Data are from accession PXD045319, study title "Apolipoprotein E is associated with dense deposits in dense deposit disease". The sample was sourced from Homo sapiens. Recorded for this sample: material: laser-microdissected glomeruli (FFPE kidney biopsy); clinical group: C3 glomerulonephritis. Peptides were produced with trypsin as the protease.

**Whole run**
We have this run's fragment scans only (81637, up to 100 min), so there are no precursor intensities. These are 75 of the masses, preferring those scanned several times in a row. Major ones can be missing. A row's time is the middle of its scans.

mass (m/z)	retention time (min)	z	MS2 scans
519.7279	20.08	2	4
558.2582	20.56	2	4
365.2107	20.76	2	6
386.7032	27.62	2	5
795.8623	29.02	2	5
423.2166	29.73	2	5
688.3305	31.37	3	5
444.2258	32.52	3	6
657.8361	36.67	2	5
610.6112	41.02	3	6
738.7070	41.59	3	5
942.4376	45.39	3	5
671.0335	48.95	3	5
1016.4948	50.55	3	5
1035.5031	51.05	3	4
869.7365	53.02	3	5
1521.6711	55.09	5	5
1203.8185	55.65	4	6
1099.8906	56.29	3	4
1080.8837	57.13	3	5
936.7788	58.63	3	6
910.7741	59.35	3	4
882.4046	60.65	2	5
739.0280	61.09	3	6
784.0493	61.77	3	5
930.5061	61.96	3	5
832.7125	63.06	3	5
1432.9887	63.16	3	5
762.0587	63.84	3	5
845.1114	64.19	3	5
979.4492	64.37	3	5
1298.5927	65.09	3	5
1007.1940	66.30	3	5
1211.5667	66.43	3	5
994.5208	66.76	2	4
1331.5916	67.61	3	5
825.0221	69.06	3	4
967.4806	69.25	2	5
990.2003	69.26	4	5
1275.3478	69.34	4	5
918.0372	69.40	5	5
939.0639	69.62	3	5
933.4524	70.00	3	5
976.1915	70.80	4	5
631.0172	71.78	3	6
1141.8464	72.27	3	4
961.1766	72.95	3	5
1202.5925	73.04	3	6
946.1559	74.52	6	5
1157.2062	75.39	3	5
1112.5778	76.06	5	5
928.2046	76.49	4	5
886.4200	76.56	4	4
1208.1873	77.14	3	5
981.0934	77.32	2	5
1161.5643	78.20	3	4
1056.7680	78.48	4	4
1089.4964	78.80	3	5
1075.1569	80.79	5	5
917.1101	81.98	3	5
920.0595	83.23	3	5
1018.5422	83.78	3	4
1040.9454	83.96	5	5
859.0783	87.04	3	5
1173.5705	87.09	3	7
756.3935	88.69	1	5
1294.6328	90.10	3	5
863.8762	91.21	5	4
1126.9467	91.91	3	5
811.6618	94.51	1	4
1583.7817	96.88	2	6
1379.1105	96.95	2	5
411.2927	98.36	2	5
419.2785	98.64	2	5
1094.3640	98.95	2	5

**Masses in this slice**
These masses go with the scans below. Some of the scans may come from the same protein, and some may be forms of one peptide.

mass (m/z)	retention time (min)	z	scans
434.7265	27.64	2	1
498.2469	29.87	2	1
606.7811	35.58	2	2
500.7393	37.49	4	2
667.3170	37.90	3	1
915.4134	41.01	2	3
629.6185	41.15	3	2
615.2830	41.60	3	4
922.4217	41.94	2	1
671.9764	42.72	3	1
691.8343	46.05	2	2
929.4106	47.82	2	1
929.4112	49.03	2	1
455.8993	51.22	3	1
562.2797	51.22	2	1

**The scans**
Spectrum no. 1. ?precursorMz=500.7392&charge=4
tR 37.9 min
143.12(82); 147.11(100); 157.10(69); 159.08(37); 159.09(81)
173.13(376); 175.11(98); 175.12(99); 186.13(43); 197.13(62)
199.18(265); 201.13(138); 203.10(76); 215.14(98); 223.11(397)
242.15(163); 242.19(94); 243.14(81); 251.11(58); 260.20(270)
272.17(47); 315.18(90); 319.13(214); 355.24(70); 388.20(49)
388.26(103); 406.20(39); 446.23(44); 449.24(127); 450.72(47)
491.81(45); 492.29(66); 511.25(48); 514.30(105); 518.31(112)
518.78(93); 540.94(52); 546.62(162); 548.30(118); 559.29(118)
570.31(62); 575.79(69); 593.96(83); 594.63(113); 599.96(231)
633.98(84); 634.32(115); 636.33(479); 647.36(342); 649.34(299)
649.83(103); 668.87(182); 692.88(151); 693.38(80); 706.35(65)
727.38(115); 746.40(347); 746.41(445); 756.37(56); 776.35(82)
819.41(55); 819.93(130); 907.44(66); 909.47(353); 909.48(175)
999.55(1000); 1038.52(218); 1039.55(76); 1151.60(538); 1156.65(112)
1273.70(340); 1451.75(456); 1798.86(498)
Candidate: TTC[Carbamidomethyl]WDGKLEYPTC[Carbamidomethyl]AK[Methyl]R (prob. 85%)
Peaks accounted for:
* 1151.60 = y9
* 1451.75 = y12
* 909.47 = y7
* 746.40 = y6
* 649.34 = y5
* 599.96 = y14+++
* 1038.52 = y8
* 668.87 = y11++
* 546.62 = y13+++
* 548.30 = y4
* 388.26 = y3
* 175.12 = y1
* 175.11 = a2
* 159.09 = imm(W)
* 203.10 = b2
* 819.41 = y13++
* 511.25 = y8-NH3++
* 446.23 = y11+++
* 186.13 = y3-NH3++
* 406.20 = internal LEY

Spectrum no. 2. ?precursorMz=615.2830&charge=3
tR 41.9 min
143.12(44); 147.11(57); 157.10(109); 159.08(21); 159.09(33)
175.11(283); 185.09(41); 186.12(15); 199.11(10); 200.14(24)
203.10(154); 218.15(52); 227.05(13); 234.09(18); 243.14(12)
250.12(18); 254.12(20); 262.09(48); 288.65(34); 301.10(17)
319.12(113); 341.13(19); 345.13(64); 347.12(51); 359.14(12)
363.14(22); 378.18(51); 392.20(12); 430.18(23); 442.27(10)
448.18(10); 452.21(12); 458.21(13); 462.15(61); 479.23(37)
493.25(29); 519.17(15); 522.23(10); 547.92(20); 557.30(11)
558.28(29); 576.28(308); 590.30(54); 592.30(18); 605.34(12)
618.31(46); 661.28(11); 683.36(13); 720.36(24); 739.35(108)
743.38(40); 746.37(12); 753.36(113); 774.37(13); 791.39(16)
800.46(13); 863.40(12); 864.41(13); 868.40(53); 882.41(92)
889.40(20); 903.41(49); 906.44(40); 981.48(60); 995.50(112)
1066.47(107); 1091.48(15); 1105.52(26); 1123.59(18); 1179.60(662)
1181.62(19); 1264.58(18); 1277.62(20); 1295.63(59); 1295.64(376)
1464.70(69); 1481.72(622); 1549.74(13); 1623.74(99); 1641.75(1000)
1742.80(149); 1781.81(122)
Compared with scan 1, the neutral mass is about 156.10 Da lighter. Recurring here: scan 1's b2. Shifted by that mass: scan 1's y4 to 392.20 (y3 here), y5 to 493.25 (y4 here), y6 to 590.30 (y5 here), y7 to 753.36 (y6 here), y8 to 882.41 (y7 here).
Candidate: TTC[Carbamidomethyl]WDGKLEYPTC[Propionamide]AK (prob. 90%)
Peaks accounted for:
* 1641.75 = y13
* 1481.72 = y12
* 175.11 = a2
* 203.10 = b2
* 1742.80 = y14
* 753.36 = y6
* 319.12 = internal C[Carbamidomethyl]W-CO
* 995.50 = y8
* 1623.74 = y13-H2O
* 882.41 = y7
* 1464.70 = y12-NH3
* 345.13 = b3-H2O
* 462.15 = internal C[Carbamidomethyl]WD
* 1295.63 = y11
* 147.11 = y1
* 590.30 = y5
* 218.15 = y2
* 347.12 = internal C[Carbamidomethyl]W
* 262.09 = internal TC[Carbamidomethyl]
* 185.09 = b2-H2O
* 159.09 = imm(W)
* 493.25 = y4
* 200.14 = y2-H2O
* 363.14 = b3
* 1277.62 = y11-H2O
* 547.92 = y13+++
* 1123.59 = y9
* 234.09 = internal TC[Carbamidomethyl]-CO
* 1091.48 = b9
* 186.12 = internal GK
* 519.17 = internal C[Carbamidomethyl]WDG
* 392.20 = y3
* 359.14 = internal WDG
* 243.14 = internal LE
* 199.11 = internal PT

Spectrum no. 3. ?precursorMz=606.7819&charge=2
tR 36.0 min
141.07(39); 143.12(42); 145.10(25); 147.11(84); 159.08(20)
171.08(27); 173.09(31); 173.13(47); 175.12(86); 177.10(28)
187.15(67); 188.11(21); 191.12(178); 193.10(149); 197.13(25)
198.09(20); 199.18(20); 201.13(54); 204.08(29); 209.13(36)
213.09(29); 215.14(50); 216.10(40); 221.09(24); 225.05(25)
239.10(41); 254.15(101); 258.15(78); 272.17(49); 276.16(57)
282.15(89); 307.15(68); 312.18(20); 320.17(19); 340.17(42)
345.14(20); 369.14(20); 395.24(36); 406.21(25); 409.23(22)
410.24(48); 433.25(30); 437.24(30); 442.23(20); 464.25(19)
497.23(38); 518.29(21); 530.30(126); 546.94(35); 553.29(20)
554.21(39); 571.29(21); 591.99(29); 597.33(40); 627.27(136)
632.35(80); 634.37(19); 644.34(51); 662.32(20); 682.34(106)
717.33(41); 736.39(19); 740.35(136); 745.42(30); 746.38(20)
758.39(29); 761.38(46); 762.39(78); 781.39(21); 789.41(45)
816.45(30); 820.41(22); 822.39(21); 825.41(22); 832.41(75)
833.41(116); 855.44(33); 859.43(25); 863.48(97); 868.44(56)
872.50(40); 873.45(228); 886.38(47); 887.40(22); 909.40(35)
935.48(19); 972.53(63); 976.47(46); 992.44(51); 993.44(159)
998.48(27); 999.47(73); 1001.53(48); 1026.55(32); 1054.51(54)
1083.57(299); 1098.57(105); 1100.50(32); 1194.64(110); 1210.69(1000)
Candidate: [Carbamidomethyl]-TGESVEFVC[Carbamidomethyl]K (prob. 40%)
Peaks accounted for:
* 682.34 = y5
* 147.11 = y1
* 307.15 = y2
* 868.44 = y7
* 1054.51 = y9
* 216.10 = b2
* 406.21 = y3
* 781.39 = y6
* 188.11 = a2
* 198.09 = b2-H2O
* 553.29 = y4
* 159.08 = b1
* 345.14 = b3

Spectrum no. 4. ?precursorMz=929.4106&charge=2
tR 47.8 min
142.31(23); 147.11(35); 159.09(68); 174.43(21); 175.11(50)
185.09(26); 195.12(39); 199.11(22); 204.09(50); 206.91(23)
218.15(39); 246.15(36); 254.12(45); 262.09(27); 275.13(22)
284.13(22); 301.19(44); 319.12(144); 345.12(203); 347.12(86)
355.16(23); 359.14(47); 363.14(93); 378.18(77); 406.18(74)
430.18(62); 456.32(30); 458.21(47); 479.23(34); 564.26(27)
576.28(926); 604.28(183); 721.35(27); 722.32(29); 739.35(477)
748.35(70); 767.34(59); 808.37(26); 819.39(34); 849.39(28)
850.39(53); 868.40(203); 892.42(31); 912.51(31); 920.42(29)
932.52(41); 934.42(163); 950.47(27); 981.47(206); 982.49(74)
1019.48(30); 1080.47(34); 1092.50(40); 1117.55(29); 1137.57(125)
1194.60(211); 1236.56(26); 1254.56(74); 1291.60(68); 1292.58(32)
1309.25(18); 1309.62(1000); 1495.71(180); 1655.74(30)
Relative to scan 2, this peptide measures about 13.98 Da heavier. Recurring here: that scan's b3, y1 and y2. Shifted by that mass: that scan's y9 to 1137.57, y11 to 1309.62, y12 to 1495.71, y13 to 1655.74.
Candidate: TTC[Carbamidomethyl]WDGK[Formyl]LEYPTC[Carbamidomethyl]AK (prob. 90%)
Peaks accounted for:
* 1309.62 = y11
* 576.28 = y5
* 739.35 = y6
* 1194.60 = y10
* 981.47 = y8
* 345.12 = b3-H2O
* 868.40 = y7
* 1495.71 = y12
* 319.12 = internal C[Carbamidomethyl]W-CO
* 1137.57 = y9
* 363.14 = b3
* 347.12 = internal C[Carbamidomethyl]W
* 378.18 = y3
* 748.35 = y12++
* 1291.60 = y11-H2O
* 159.09 = imm(W)
* 430.18 = b7-H2O++
* 850.39 = y7-H2O
* 175.11 = a2
* 359.14 = internal WDG
* 218.15 = y2
* 147.11 = y1
* 479.23 = y4
* 1292.58 = y11-NH3
* 1655.74 = y13
* 722.32 = y6-NH3
* 920.42 = prec-H2O++
* 262.09 = internal TC[Carbamidomethyl]
* 721.35 = y6-H2O
* 185.09 = b2-H2O
* 199.11 = internal PT

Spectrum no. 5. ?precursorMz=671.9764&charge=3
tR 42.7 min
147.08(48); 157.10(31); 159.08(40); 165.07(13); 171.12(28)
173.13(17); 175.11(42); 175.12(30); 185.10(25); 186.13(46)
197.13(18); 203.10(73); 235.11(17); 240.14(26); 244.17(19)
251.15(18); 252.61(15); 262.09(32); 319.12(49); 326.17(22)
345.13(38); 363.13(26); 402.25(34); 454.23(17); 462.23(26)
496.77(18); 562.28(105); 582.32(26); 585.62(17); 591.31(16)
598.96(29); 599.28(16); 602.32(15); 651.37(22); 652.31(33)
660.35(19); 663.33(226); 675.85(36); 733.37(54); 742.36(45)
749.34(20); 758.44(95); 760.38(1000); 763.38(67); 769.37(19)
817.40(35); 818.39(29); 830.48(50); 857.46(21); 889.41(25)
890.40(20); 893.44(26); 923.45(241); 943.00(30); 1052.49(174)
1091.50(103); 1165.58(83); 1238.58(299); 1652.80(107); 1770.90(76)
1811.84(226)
Compared with scan 1, the neutral mass is about 13.98 Da heavier. Shared peaks include scan 1's b2 and y1. Moved by the same mass: scan 1's y3 to 402.25, y4 to 562.28, y5 to 663.33, y6 to 760.38, y7 to 923.45.
Candidate: TTC[Carbamidomethyl]WDGKLEYPTC[Carbamidomethyl]AK[Formyl]R (prob. 90%)
Peaks accounted for:
* 760.38 = y6
* 923.45 = y7
* 1811.84 = y14
* 663.33 = y5
* 1052.49 = y8
* 562.28 = y4
* 1091.50 = b9
* 1165.58 = y9
* 203.10 = b2
* 733.37 = y12++
* 186.13 = internal GK
* 742.36 = y6-H2O
* 175.11 = a2
* 345.13 = b3-H2O
* 675.85 = y11++
* 817.40 = y13-H2O++
* 402.25 = y3
* 262.09 = internal TC[Carbamidomethyl]
* 175.12 = y1
* 462.23 = y7++
* 363.13 = b3
* 185.10 = b2-H2O

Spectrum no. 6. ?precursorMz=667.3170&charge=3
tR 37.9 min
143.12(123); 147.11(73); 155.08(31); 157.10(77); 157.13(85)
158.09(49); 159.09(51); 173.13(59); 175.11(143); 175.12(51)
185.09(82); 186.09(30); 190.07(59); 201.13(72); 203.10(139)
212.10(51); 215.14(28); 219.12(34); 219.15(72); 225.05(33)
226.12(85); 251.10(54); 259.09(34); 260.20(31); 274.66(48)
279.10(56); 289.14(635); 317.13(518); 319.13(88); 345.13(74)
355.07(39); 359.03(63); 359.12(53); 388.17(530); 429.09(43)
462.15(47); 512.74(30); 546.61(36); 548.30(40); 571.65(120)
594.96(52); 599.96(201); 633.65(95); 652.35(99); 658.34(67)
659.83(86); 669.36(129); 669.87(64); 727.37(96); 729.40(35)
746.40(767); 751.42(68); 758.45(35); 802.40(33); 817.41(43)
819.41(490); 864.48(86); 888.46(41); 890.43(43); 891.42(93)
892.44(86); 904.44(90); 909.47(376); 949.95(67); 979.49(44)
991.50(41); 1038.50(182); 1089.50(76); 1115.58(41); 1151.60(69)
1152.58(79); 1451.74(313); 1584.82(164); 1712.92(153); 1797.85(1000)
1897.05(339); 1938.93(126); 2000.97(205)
The same neutral mass as scan 1, at another charge and at about the same time. The peaks in common include that scan's y6, y7, y8, y9, y12, y13++, y13+++ and y14+++.
Candidate: TTC[Carbamidomethyl]WDGKLEYPTC[Carbamidomethyl]AK[Methyl]R (prob. 90%)
Peaks accounted for:
* 1797.85 = y14
* 746.40 = y6
* 819.41 = y13++
* 909.47 = y7
* 1451.74 = y12
* 599.96 = y14+++
* 1038.50 = y8
* 175.11 = a2
* 203.10 = b2
* 892.44 = y7-NH3
* 185.09 = b2-H2O
* 345.13 = b3-H2O
* 1151.60 = y9
* 949.95 = y15++
* 159.09 = imm(W)
* 158.09 = y1-NH3
* 274.66 = y4++
* 890.43 = y14-H2O++
* 548.30 = y4
* 546.61 = y13+++

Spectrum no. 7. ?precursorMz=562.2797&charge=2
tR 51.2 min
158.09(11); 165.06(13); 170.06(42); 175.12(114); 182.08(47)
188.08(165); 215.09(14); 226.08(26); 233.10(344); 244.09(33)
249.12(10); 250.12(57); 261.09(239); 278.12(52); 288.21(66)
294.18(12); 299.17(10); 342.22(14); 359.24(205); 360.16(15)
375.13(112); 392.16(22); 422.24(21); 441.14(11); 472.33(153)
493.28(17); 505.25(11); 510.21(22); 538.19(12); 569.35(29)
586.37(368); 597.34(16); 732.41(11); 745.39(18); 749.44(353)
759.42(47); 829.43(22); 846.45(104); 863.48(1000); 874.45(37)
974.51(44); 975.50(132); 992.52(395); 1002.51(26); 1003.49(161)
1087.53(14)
Candidate: MENYNIALR (prob. 99%)
Peaks accounted for:
* 863.48 = y7
* 992.52 = y8
* 586.37 = y5
* 749.44 = y6
* 233.10 = a2
* 261.09 = b2
* 359.24 = y3
* 472.33 = y4
* 975.50 = y8-NH3
* 175.12 = y1
* 375.13 = b3
* 846.45 = y7-NH3
* 288.21 = y2
* 250.12 = internal NY-CO
* 278.12 = internal NY
* 974.51 = y8-H2O
* 244.09 = internal EN
* 569.35 = y5-NH3
* 226.08 = internal EN-H2O
* 392.16 = internal NYN
* 510.21 = a4
* 342.22 = y3-NH3
* 538.19 = b4
* 505.25 = internal NYNI
* 732.41 = y6-NH3
* 158.09 = y1-NH3
* 299.17 = internal NIA

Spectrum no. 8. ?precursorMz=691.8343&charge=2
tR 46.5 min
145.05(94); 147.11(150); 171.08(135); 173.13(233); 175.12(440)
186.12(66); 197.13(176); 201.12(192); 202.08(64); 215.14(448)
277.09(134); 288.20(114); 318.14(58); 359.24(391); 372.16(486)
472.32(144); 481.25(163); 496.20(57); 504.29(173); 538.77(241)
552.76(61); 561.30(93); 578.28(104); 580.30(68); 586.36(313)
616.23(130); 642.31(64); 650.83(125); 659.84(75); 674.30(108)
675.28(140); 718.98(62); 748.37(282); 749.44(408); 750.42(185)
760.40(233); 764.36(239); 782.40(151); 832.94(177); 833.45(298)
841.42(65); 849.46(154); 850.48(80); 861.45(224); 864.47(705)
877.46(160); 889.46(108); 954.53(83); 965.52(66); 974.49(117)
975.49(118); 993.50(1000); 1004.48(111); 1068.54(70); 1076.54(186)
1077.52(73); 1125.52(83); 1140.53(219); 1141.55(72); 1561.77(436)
Relative to scan 7, this peptide measures about 259.11 Da heavier. Recurring here: scan 7's y1, y2, y3, y4, y5 and y6.
Candidate: EIM[Oxidation]EN[Deamidated]YNIALR (prob. 98%)
Peaks accounted for:
* 993.50 = y8
* 864.47 = y7
* 372.16 = b3-H2O
* 215.14 = a2
* 175.12 = y1
* 749.44 = y6
* 359.24 = y3
* 586.36 = y5
* 1140.53 = y9
* 1076.54 = y9-CH4SO
* 472.32 = y4
* 277.09 = internal M[Oxidation]E
* 616.23 = b5-H2O
* 975.49 = y8-H2O
* 288.20 = y2
* 659.84 = prec-CH4SO++

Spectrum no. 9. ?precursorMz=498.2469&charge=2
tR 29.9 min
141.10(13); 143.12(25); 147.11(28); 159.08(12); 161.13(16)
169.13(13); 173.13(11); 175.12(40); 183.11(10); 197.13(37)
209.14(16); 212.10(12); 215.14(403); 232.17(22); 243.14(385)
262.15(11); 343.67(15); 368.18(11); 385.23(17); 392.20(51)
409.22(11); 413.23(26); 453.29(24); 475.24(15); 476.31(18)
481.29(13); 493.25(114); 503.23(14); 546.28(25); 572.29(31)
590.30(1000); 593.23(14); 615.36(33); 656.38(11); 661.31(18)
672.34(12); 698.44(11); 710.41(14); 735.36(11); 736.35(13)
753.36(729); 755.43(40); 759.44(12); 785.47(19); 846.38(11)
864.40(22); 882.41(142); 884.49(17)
Relative to scan 2, the neutral mass is about 848.35 Da lighter. Recurring here: that scan's y1, y3, y4, y5, y6 and y7. Moved by the same mass: scan 2's b9 to 243.14 (b2 here).
Candidate: LEYPTC[Propionamide]AK (prob. 75%)
Peaks accounted for:
* 590.30 = y5
* 753.36 = y6
* 215.14 = a2
* 243.14 = b2
* 882.41 = y7
* 493.25 = y4
* 392.20 = y3
* 572.29 = y5-H2O
* 147.11 = y1
* 864.40 = y7-H2O
* 475.24 = y4-H2O
* 735.36 = y6-H2O
* 368.18 = y6-H2O++

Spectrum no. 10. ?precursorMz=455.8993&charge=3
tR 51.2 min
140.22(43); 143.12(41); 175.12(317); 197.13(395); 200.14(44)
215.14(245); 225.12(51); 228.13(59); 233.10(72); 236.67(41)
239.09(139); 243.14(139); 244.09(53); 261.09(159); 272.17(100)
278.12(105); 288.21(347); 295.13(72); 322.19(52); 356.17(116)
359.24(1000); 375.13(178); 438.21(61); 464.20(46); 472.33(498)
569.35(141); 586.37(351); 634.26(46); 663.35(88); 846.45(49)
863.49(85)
Compared with scan 7, this peptide measures about 242.13 Da heavier. Shared peaks include scan 7's y1, y2, y3, y4 and y5.
Candidate: EIMENYNIALR (prob. 99%)
Peaks accounted for:
* 359.24 = y3
* 472.33 = y4
* 586.37 = y5
* 288.21 = y2
* 175.12 = y1
* 215.14 = a2
* 375.13 = internal MEN
* 261.09 = internal ME
* 569.35 = y5-NH3
* 243.14 = b2
* 356.17 = b3-H2O
* 278.12 = internal NY
* 233.10 = internal ME-CO
* 244.09 = internal EN
* 225.12 = b2-H2O
* 846.45 = y7-NH3
* 236.67 = y4++

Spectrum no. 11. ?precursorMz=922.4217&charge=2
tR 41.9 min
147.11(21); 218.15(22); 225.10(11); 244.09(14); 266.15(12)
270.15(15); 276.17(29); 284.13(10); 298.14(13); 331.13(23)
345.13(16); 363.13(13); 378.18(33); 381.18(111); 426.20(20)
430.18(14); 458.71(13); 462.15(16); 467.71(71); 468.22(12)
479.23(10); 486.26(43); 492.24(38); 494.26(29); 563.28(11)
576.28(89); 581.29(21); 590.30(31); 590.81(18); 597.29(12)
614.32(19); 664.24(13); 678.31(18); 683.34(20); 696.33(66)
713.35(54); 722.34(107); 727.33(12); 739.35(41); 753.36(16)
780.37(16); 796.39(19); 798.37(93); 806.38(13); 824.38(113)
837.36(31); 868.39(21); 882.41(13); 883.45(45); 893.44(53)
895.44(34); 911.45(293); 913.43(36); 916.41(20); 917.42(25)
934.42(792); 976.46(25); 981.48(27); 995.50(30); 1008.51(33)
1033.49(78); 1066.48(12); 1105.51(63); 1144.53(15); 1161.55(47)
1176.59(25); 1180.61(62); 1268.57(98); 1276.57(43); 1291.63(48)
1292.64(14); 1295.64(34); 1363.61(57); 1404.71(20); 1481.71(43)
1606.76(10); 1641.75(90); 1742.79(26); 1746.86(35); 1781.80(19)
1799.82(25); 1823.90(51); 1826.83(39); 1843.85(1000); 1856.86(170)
The same neutral mass as scan 2, in a different charge state and at about the same time. A modification may sit on another residue here, which would move the fragments between the two sites. The peaks in common include that scan's b3, y1, y2, y11, y12, y13 and y14.
Candidate: TTC[Carbamidomethyl]WDGK[Methyl]LEYPTC[Carbamidomethyl]AK (prob. 85%)
Peaks accounted for:
* 1843.85 = prec
* 1268.57 = b10
* 1641.75 = y13
* 576.28 = y5
* 1105.51 = b9
* 1180.61 = y10
* 1481.71 = y12
* 739.35 = y6
* 913.43 = prec-H2O++
* 1295.64 = y11
* 378.18 = y3
* 981.48 = y8
* 1742.79 = y14
* 976.46 = b8
* 218.15 = y2
* 147.11 = y1
* 868.39 = y7
* 590.81 = y10++
* 345.13 = b3-H2O
* 664.24 = b5
* 363.13 = b3
* 479.23 = y4

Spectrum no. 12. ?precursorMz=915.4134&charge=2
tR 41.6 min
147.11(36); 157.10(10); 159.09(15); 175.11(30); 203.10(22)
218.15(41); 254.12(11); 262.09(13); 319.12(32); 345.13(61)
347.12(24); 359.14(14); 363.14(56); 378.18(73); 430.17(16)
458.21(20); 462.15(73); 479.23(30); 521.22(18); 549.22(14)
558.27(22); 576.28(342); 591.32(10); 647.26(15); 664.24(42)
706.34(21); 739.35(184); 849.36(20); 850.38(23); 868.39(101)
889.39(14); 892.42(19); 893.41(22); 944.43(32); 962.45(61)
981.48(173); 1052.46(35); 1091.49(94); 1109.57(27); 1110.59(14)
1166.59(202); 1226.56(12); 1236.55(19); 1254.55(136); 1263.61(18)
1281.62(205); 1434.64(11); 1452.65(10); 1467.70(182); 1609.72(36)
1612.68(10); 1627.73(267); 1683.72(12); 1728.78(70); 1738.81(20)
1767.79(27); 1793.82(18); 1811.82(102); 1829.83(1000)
Against scan 2, this peptide measures about 14.01 Da lighter. Recurring here: scan 2's b2, b3, b9, y1 and y2. Shifted by that mass: that scan's y3 to 378.18, y4 to 479.23, y5 to 576.28, y6 to 739.35, y7 to 868.39.
Candidate: TTC[Carbamidomethyl]WDGKLEYPTC[Carbamidomethyl]AK (prob. 99%)
Peaks accounted for:
* 1829.83 = prec
* 576.28 = y5
* 1627.73 = y13
* 1281.62 = y11
* 1166.59 = y10
* 739.35 = y6
* 1467.70 = y12
* 981.48 = y8
* 1254.55 = b10
* 868.39 = y7
* 1091.49 = b9
* 462.15 = internal C[Carbamidomethyl]WD
* 378.18 = y3
* 1728.78 = y14
* 962.45 = b8
* 345.13 = b3-H2O
* 363.14 = b3
* 664.24 = b5
* 218.15 = y2
* 1609.72 = y13-H2O
* 147.11 = y1
* 944.43 = b8-H2O
* 319.12 = internal C[Carbamidomethyl]W-CO
* 175.11 = a2
* 479.23 = y4
* 1109.57 = y9
* 347.12 = internal C[Carbamidomethyl]W
* 850.38 = y7-H2O
* 558.27 = y5-H2O
* 203.10 = b2
* 849.36 = b7
* 1236.55 = b10-H2O
* 521.22 = a4
* 1263.61 = y11-H2O
* 159.09 = imm(W)
* 359.14 = internal PTC[Carbamidomethyl]
* 549.22 = b4
* 262.09 = internal TC[Carbamidomethyl]
* 1683.72 = b14
* 1226.56 = a10
* 1434.64 = b12-H2O
* 1452.65 = b12
* 1612.68 = b13

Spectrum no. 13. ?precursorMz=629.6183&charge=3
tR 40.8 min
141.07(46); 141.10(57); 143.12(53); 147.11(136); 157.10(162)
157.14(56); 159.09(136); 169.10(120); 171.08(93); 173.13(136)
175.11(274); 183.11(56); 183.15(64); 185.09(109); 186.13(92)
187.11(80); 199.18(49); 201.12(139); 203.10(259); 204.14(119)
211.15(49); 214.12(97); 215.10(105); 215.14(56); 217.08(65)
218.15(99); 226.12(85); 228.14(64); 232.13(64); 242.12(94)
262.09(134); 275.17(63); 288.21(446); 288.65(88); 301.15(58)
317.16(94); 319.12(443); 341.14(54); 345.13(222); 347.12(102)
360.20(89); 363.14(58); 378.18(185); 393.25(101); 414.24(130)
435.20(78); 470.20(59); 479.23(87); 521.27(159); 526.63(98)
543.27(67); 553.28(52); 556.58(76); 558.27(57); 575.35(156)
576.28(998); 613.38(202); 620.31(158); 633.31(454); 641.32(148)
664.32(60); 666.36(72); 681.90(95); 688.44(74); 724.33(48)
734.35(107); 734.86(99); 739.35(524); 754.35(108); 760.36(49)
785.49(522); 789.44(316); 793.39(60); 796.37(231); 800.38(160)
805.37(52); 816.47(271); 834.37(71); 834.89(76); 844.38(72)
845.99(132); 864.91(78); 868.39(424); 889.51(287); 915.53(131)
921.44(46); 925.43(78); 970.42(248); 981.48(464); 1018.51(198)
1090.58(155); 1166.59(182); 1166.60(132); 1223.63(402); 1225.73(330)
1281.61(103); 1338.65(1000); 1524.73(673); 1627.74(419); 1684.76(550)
Candidate: TTC[Carbamidomethyl]WDGK[Carbamidomethyl]LEYPTC[Carbamidomethyl]AK (prob. 35%) / [Carbamidomethyl]-TTC[Carbamidomethyl]WDGKLEYPTC[Carbamidomethyl]AK (prob. 25%) / TTC[Carbamidomethyl]WD[Carbamidomethyl]GKLEYPTC[Carbamidomethyl]AK (prob. 10%)
Peaks accounted for under the best match:
* 1338.65 = y11
* 576.28 = y5
* 1524.73 = y12
* 1684.76 = y13
* 739.35 = y6
* 981.48 = y8
* 319.12 = internal C[Carbamidomethyl]W-CO
* 868.39 = y7
* 1223.63 = y10
* 175.11 = a2
* 203.10 = b2
* 345.13 = b3-H2O
* 378.18 = y3
* 1166.59 = y9
* 201.12 = y2-NH3
* 147.11 = y1
* 159.09 = imm(W)
* 262.09 = internal TC[Carbamidomethyl]
* 185.09 = b2-H2O
* 754.35 = y12-NH3++
* 347.12 = internal C[Carbamidomethyl]W
* 218.15 = y2
* 288.65 = y5++
* 479.23 = y4
* 834.37 = y13-NH3++
* 363.14 = b3
* 558.27 = y5-H2O

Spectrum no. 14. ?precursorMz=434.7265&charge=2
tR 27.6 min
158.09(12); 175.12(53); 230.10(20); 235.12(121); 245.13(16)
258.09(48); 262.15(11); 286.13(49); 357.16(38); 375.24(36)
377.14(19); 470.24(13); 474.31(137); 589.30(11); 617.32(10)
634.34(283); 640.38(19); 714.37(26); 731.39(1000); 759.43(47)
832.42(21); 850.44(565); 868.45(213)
Candidate: HPC[Carbamidomethyl]VISR (prob. 99%)
Peaks accounted for:
* 731.39 = y6
* 634.34 = y5
* 868.45 = prec
* 474.31 = y4
* 235.12 = b2
* 175.12 = y1
* 258.09 = internal PC[Carbamidomethyl]
* 357.16 = internal PC[Carbamidomethyl]V
* 375.24 = y3
* 714.37 = y6-NH3
* 230.10 = internal PC[Carbamidomethyl]-CO
* 377.14 = b3-H2O
* 245.13 = y2-NH3
* 470.24 = internal PC[Carbamidomethyl]VI
* 158.09 = y1-NH3
* 589.30 = b5-H2O
* 262.15 = y2
* 617.32 = y5-NH3

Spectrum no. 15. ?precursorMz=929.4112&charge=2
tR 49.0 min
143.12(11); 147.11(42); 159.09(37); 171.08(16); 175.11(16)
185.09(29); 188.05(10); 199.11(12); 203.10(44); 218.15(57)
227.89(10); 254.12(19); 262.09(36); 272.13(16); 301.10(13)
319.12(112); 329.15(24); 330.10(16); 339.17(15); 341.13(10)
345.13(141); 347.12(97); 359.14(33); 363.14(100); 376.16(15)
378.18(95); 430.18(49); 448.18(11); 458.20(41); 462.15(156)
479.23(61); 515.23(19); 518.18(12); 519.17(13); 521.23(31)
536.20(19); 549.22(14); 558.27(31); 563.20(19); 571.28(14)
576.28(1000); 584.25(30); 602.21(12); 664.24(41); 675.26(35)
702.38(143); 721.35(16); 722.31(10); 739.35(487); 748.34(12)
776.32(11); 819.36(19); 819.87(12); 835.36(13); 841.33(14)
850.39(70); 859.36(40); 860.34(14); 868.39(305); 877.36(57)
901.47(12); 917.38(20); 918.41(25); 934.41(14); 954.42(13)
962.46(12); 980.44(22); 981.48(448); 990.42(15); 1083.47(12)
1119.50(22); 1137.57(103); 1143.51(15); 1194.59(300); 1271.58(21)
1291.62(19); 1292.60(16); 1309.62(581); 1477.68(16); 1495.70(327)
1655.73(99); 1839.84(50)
Same precursor as scan 4. Shared peaks include scan 4's y7, y8, y9, y10, y11, y12, y12++ and y13.
Candidate: TTC[Carbamidomethyl]WDGK[Formyl]LEYPTC[Carbamidomethyl]AK (prob. 90%)
Peaks accounted for:
* 576.28 = y5
* 1309.62 = y11
* 739.35 = y6
* 981.48 = y8
* 1495.70 = y12
* 868.39 = y7
* 1194.59 = y10
* 462.15 = internal C[Carbamidomethyl]WD
* 345.13 = b3-H2O
* 319.12 = internal C[Carbamidomethyl]W-CO
* 1137.57 = y9
* 363.14 = b3
* 1655.73 = y13
* 347.12 = internal C[Carbamidomethyl]W
* 378.18 = y3
* 850.39 = y7-H2O
* 479.23 = y4
* 877.36 = b7
* 218.15 = y2
* 430.18 = b7-H2O++
* 203.10 = b2
* 147.11 = y1
* 664.24 = b5
* 859.36 = b7-H2O
* 159.09 = imm(W)
* 262.09 = internal TC[Carbamidomethyl]
* 359.14 = internal PTC[Carbamidomethyl]
* 558.27 = y5-H2O
* 185.09 = b2-H2O
* 329.15 = internal DGK[Formyl]
* 1119.50 = b9
* 819.36 = y13-H2O++
* 563.20 = internal TC[Carbamidomethyl]WD
* 515.23 = internal WDGK[Formyl]
* 175.11 = a2
* 1292.60 = y11-NH3
* 1477.68 = y12-H2O
* 721.35 = y6-H2O
* 549.22 = b4
* 519.17 = internal C[Carbamidomethyl]WDG
* 199.11 = internal PT
* 748.34 = y12++
* 341.13 = internal PTC[Carbamidomethyl]-H2O
* 722.31 = y6-NH3

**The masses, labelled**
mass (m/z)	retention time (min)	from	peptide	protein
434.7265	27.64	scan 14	HPC[Carbamidomethyl]VISR	CFH (or a close relative)
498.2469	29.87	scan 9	LEYPTC[Propionamide]AK (uncertain)	CFH (or a close relative), if the peptide is right
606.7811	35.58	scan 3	[Carbamidomethyl]-TGESVEFVC[Carbamidomethyl]K (only a guess)	CFH, if the peptide is right
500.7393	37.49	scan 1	TTC[Carbamidomethyl]WDGKLEYPTC[Carbamidomethyl]AK[Methyl]R	CFH (or a close relative)
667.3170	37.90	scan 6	TTC[Carbamidomethyl]WDGKLEYPTC[Carbamidomethyl]AK[Methyl]R	CFH (or a close relative)
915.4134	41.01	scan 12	TTC[Carbamidomethyl]WDGKLEYPTC[Carbamidomethyl]AK	CFH (or a close relative)
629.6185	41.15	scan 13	TTC[Carbamidomethyl]WDGK[Carbamidomethyl]LEYPTC[Carbamidomethyl]AK (only a guess)	CFH (or a close relative), if the peptide is right
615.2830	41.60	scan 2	TTC[Carbamidomethyl]WDGKLEYPTC[Propionamide]AK	CFH (or a close relative)
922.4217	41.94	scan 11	TTC[Carbamidomethyl]WDGK[Methyl]LEYPTC[Carbamidomethyl]AK	CFH (or a close relative)
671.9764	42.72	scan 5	TTC[Carbamidomethyl]WDGKLEYPTC[Carbamidomethyl]AK[Formyl]R	CFH (or a close relative)
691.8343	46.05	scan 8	EIM[Oxidation]EN[Deamidated]YNIALR	CFH (or a close relative)
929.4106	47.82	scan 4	TTC[Carbamidomethyl]WDGK[Formyl]LEYPTC[Carbamidomethyl]AK	CFH (or a close relative)
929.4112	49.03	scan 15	TTC[Carbamidomethyl]WDGK[Formyl]LEYPTC[Carbamidomethyl]AK	CFH (or a close relative)
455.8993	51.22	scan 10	EIMENYNIALR	CFH (or a close relative)
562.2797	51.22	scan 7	MENYNIALR	CFH (or a close relative)

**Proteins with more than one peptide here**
- Scans 1, 2, 4, 5, 6, 7, 8, 10, 11, 12, 14 and 15: 5 peptides of Complement factor H (CFH, P08603). These scans cover residues 1165-1182 and 1216-1231 of its 1231 residues. Each could also come from a close relative. Scans 3, 9 and 13 may belong here too.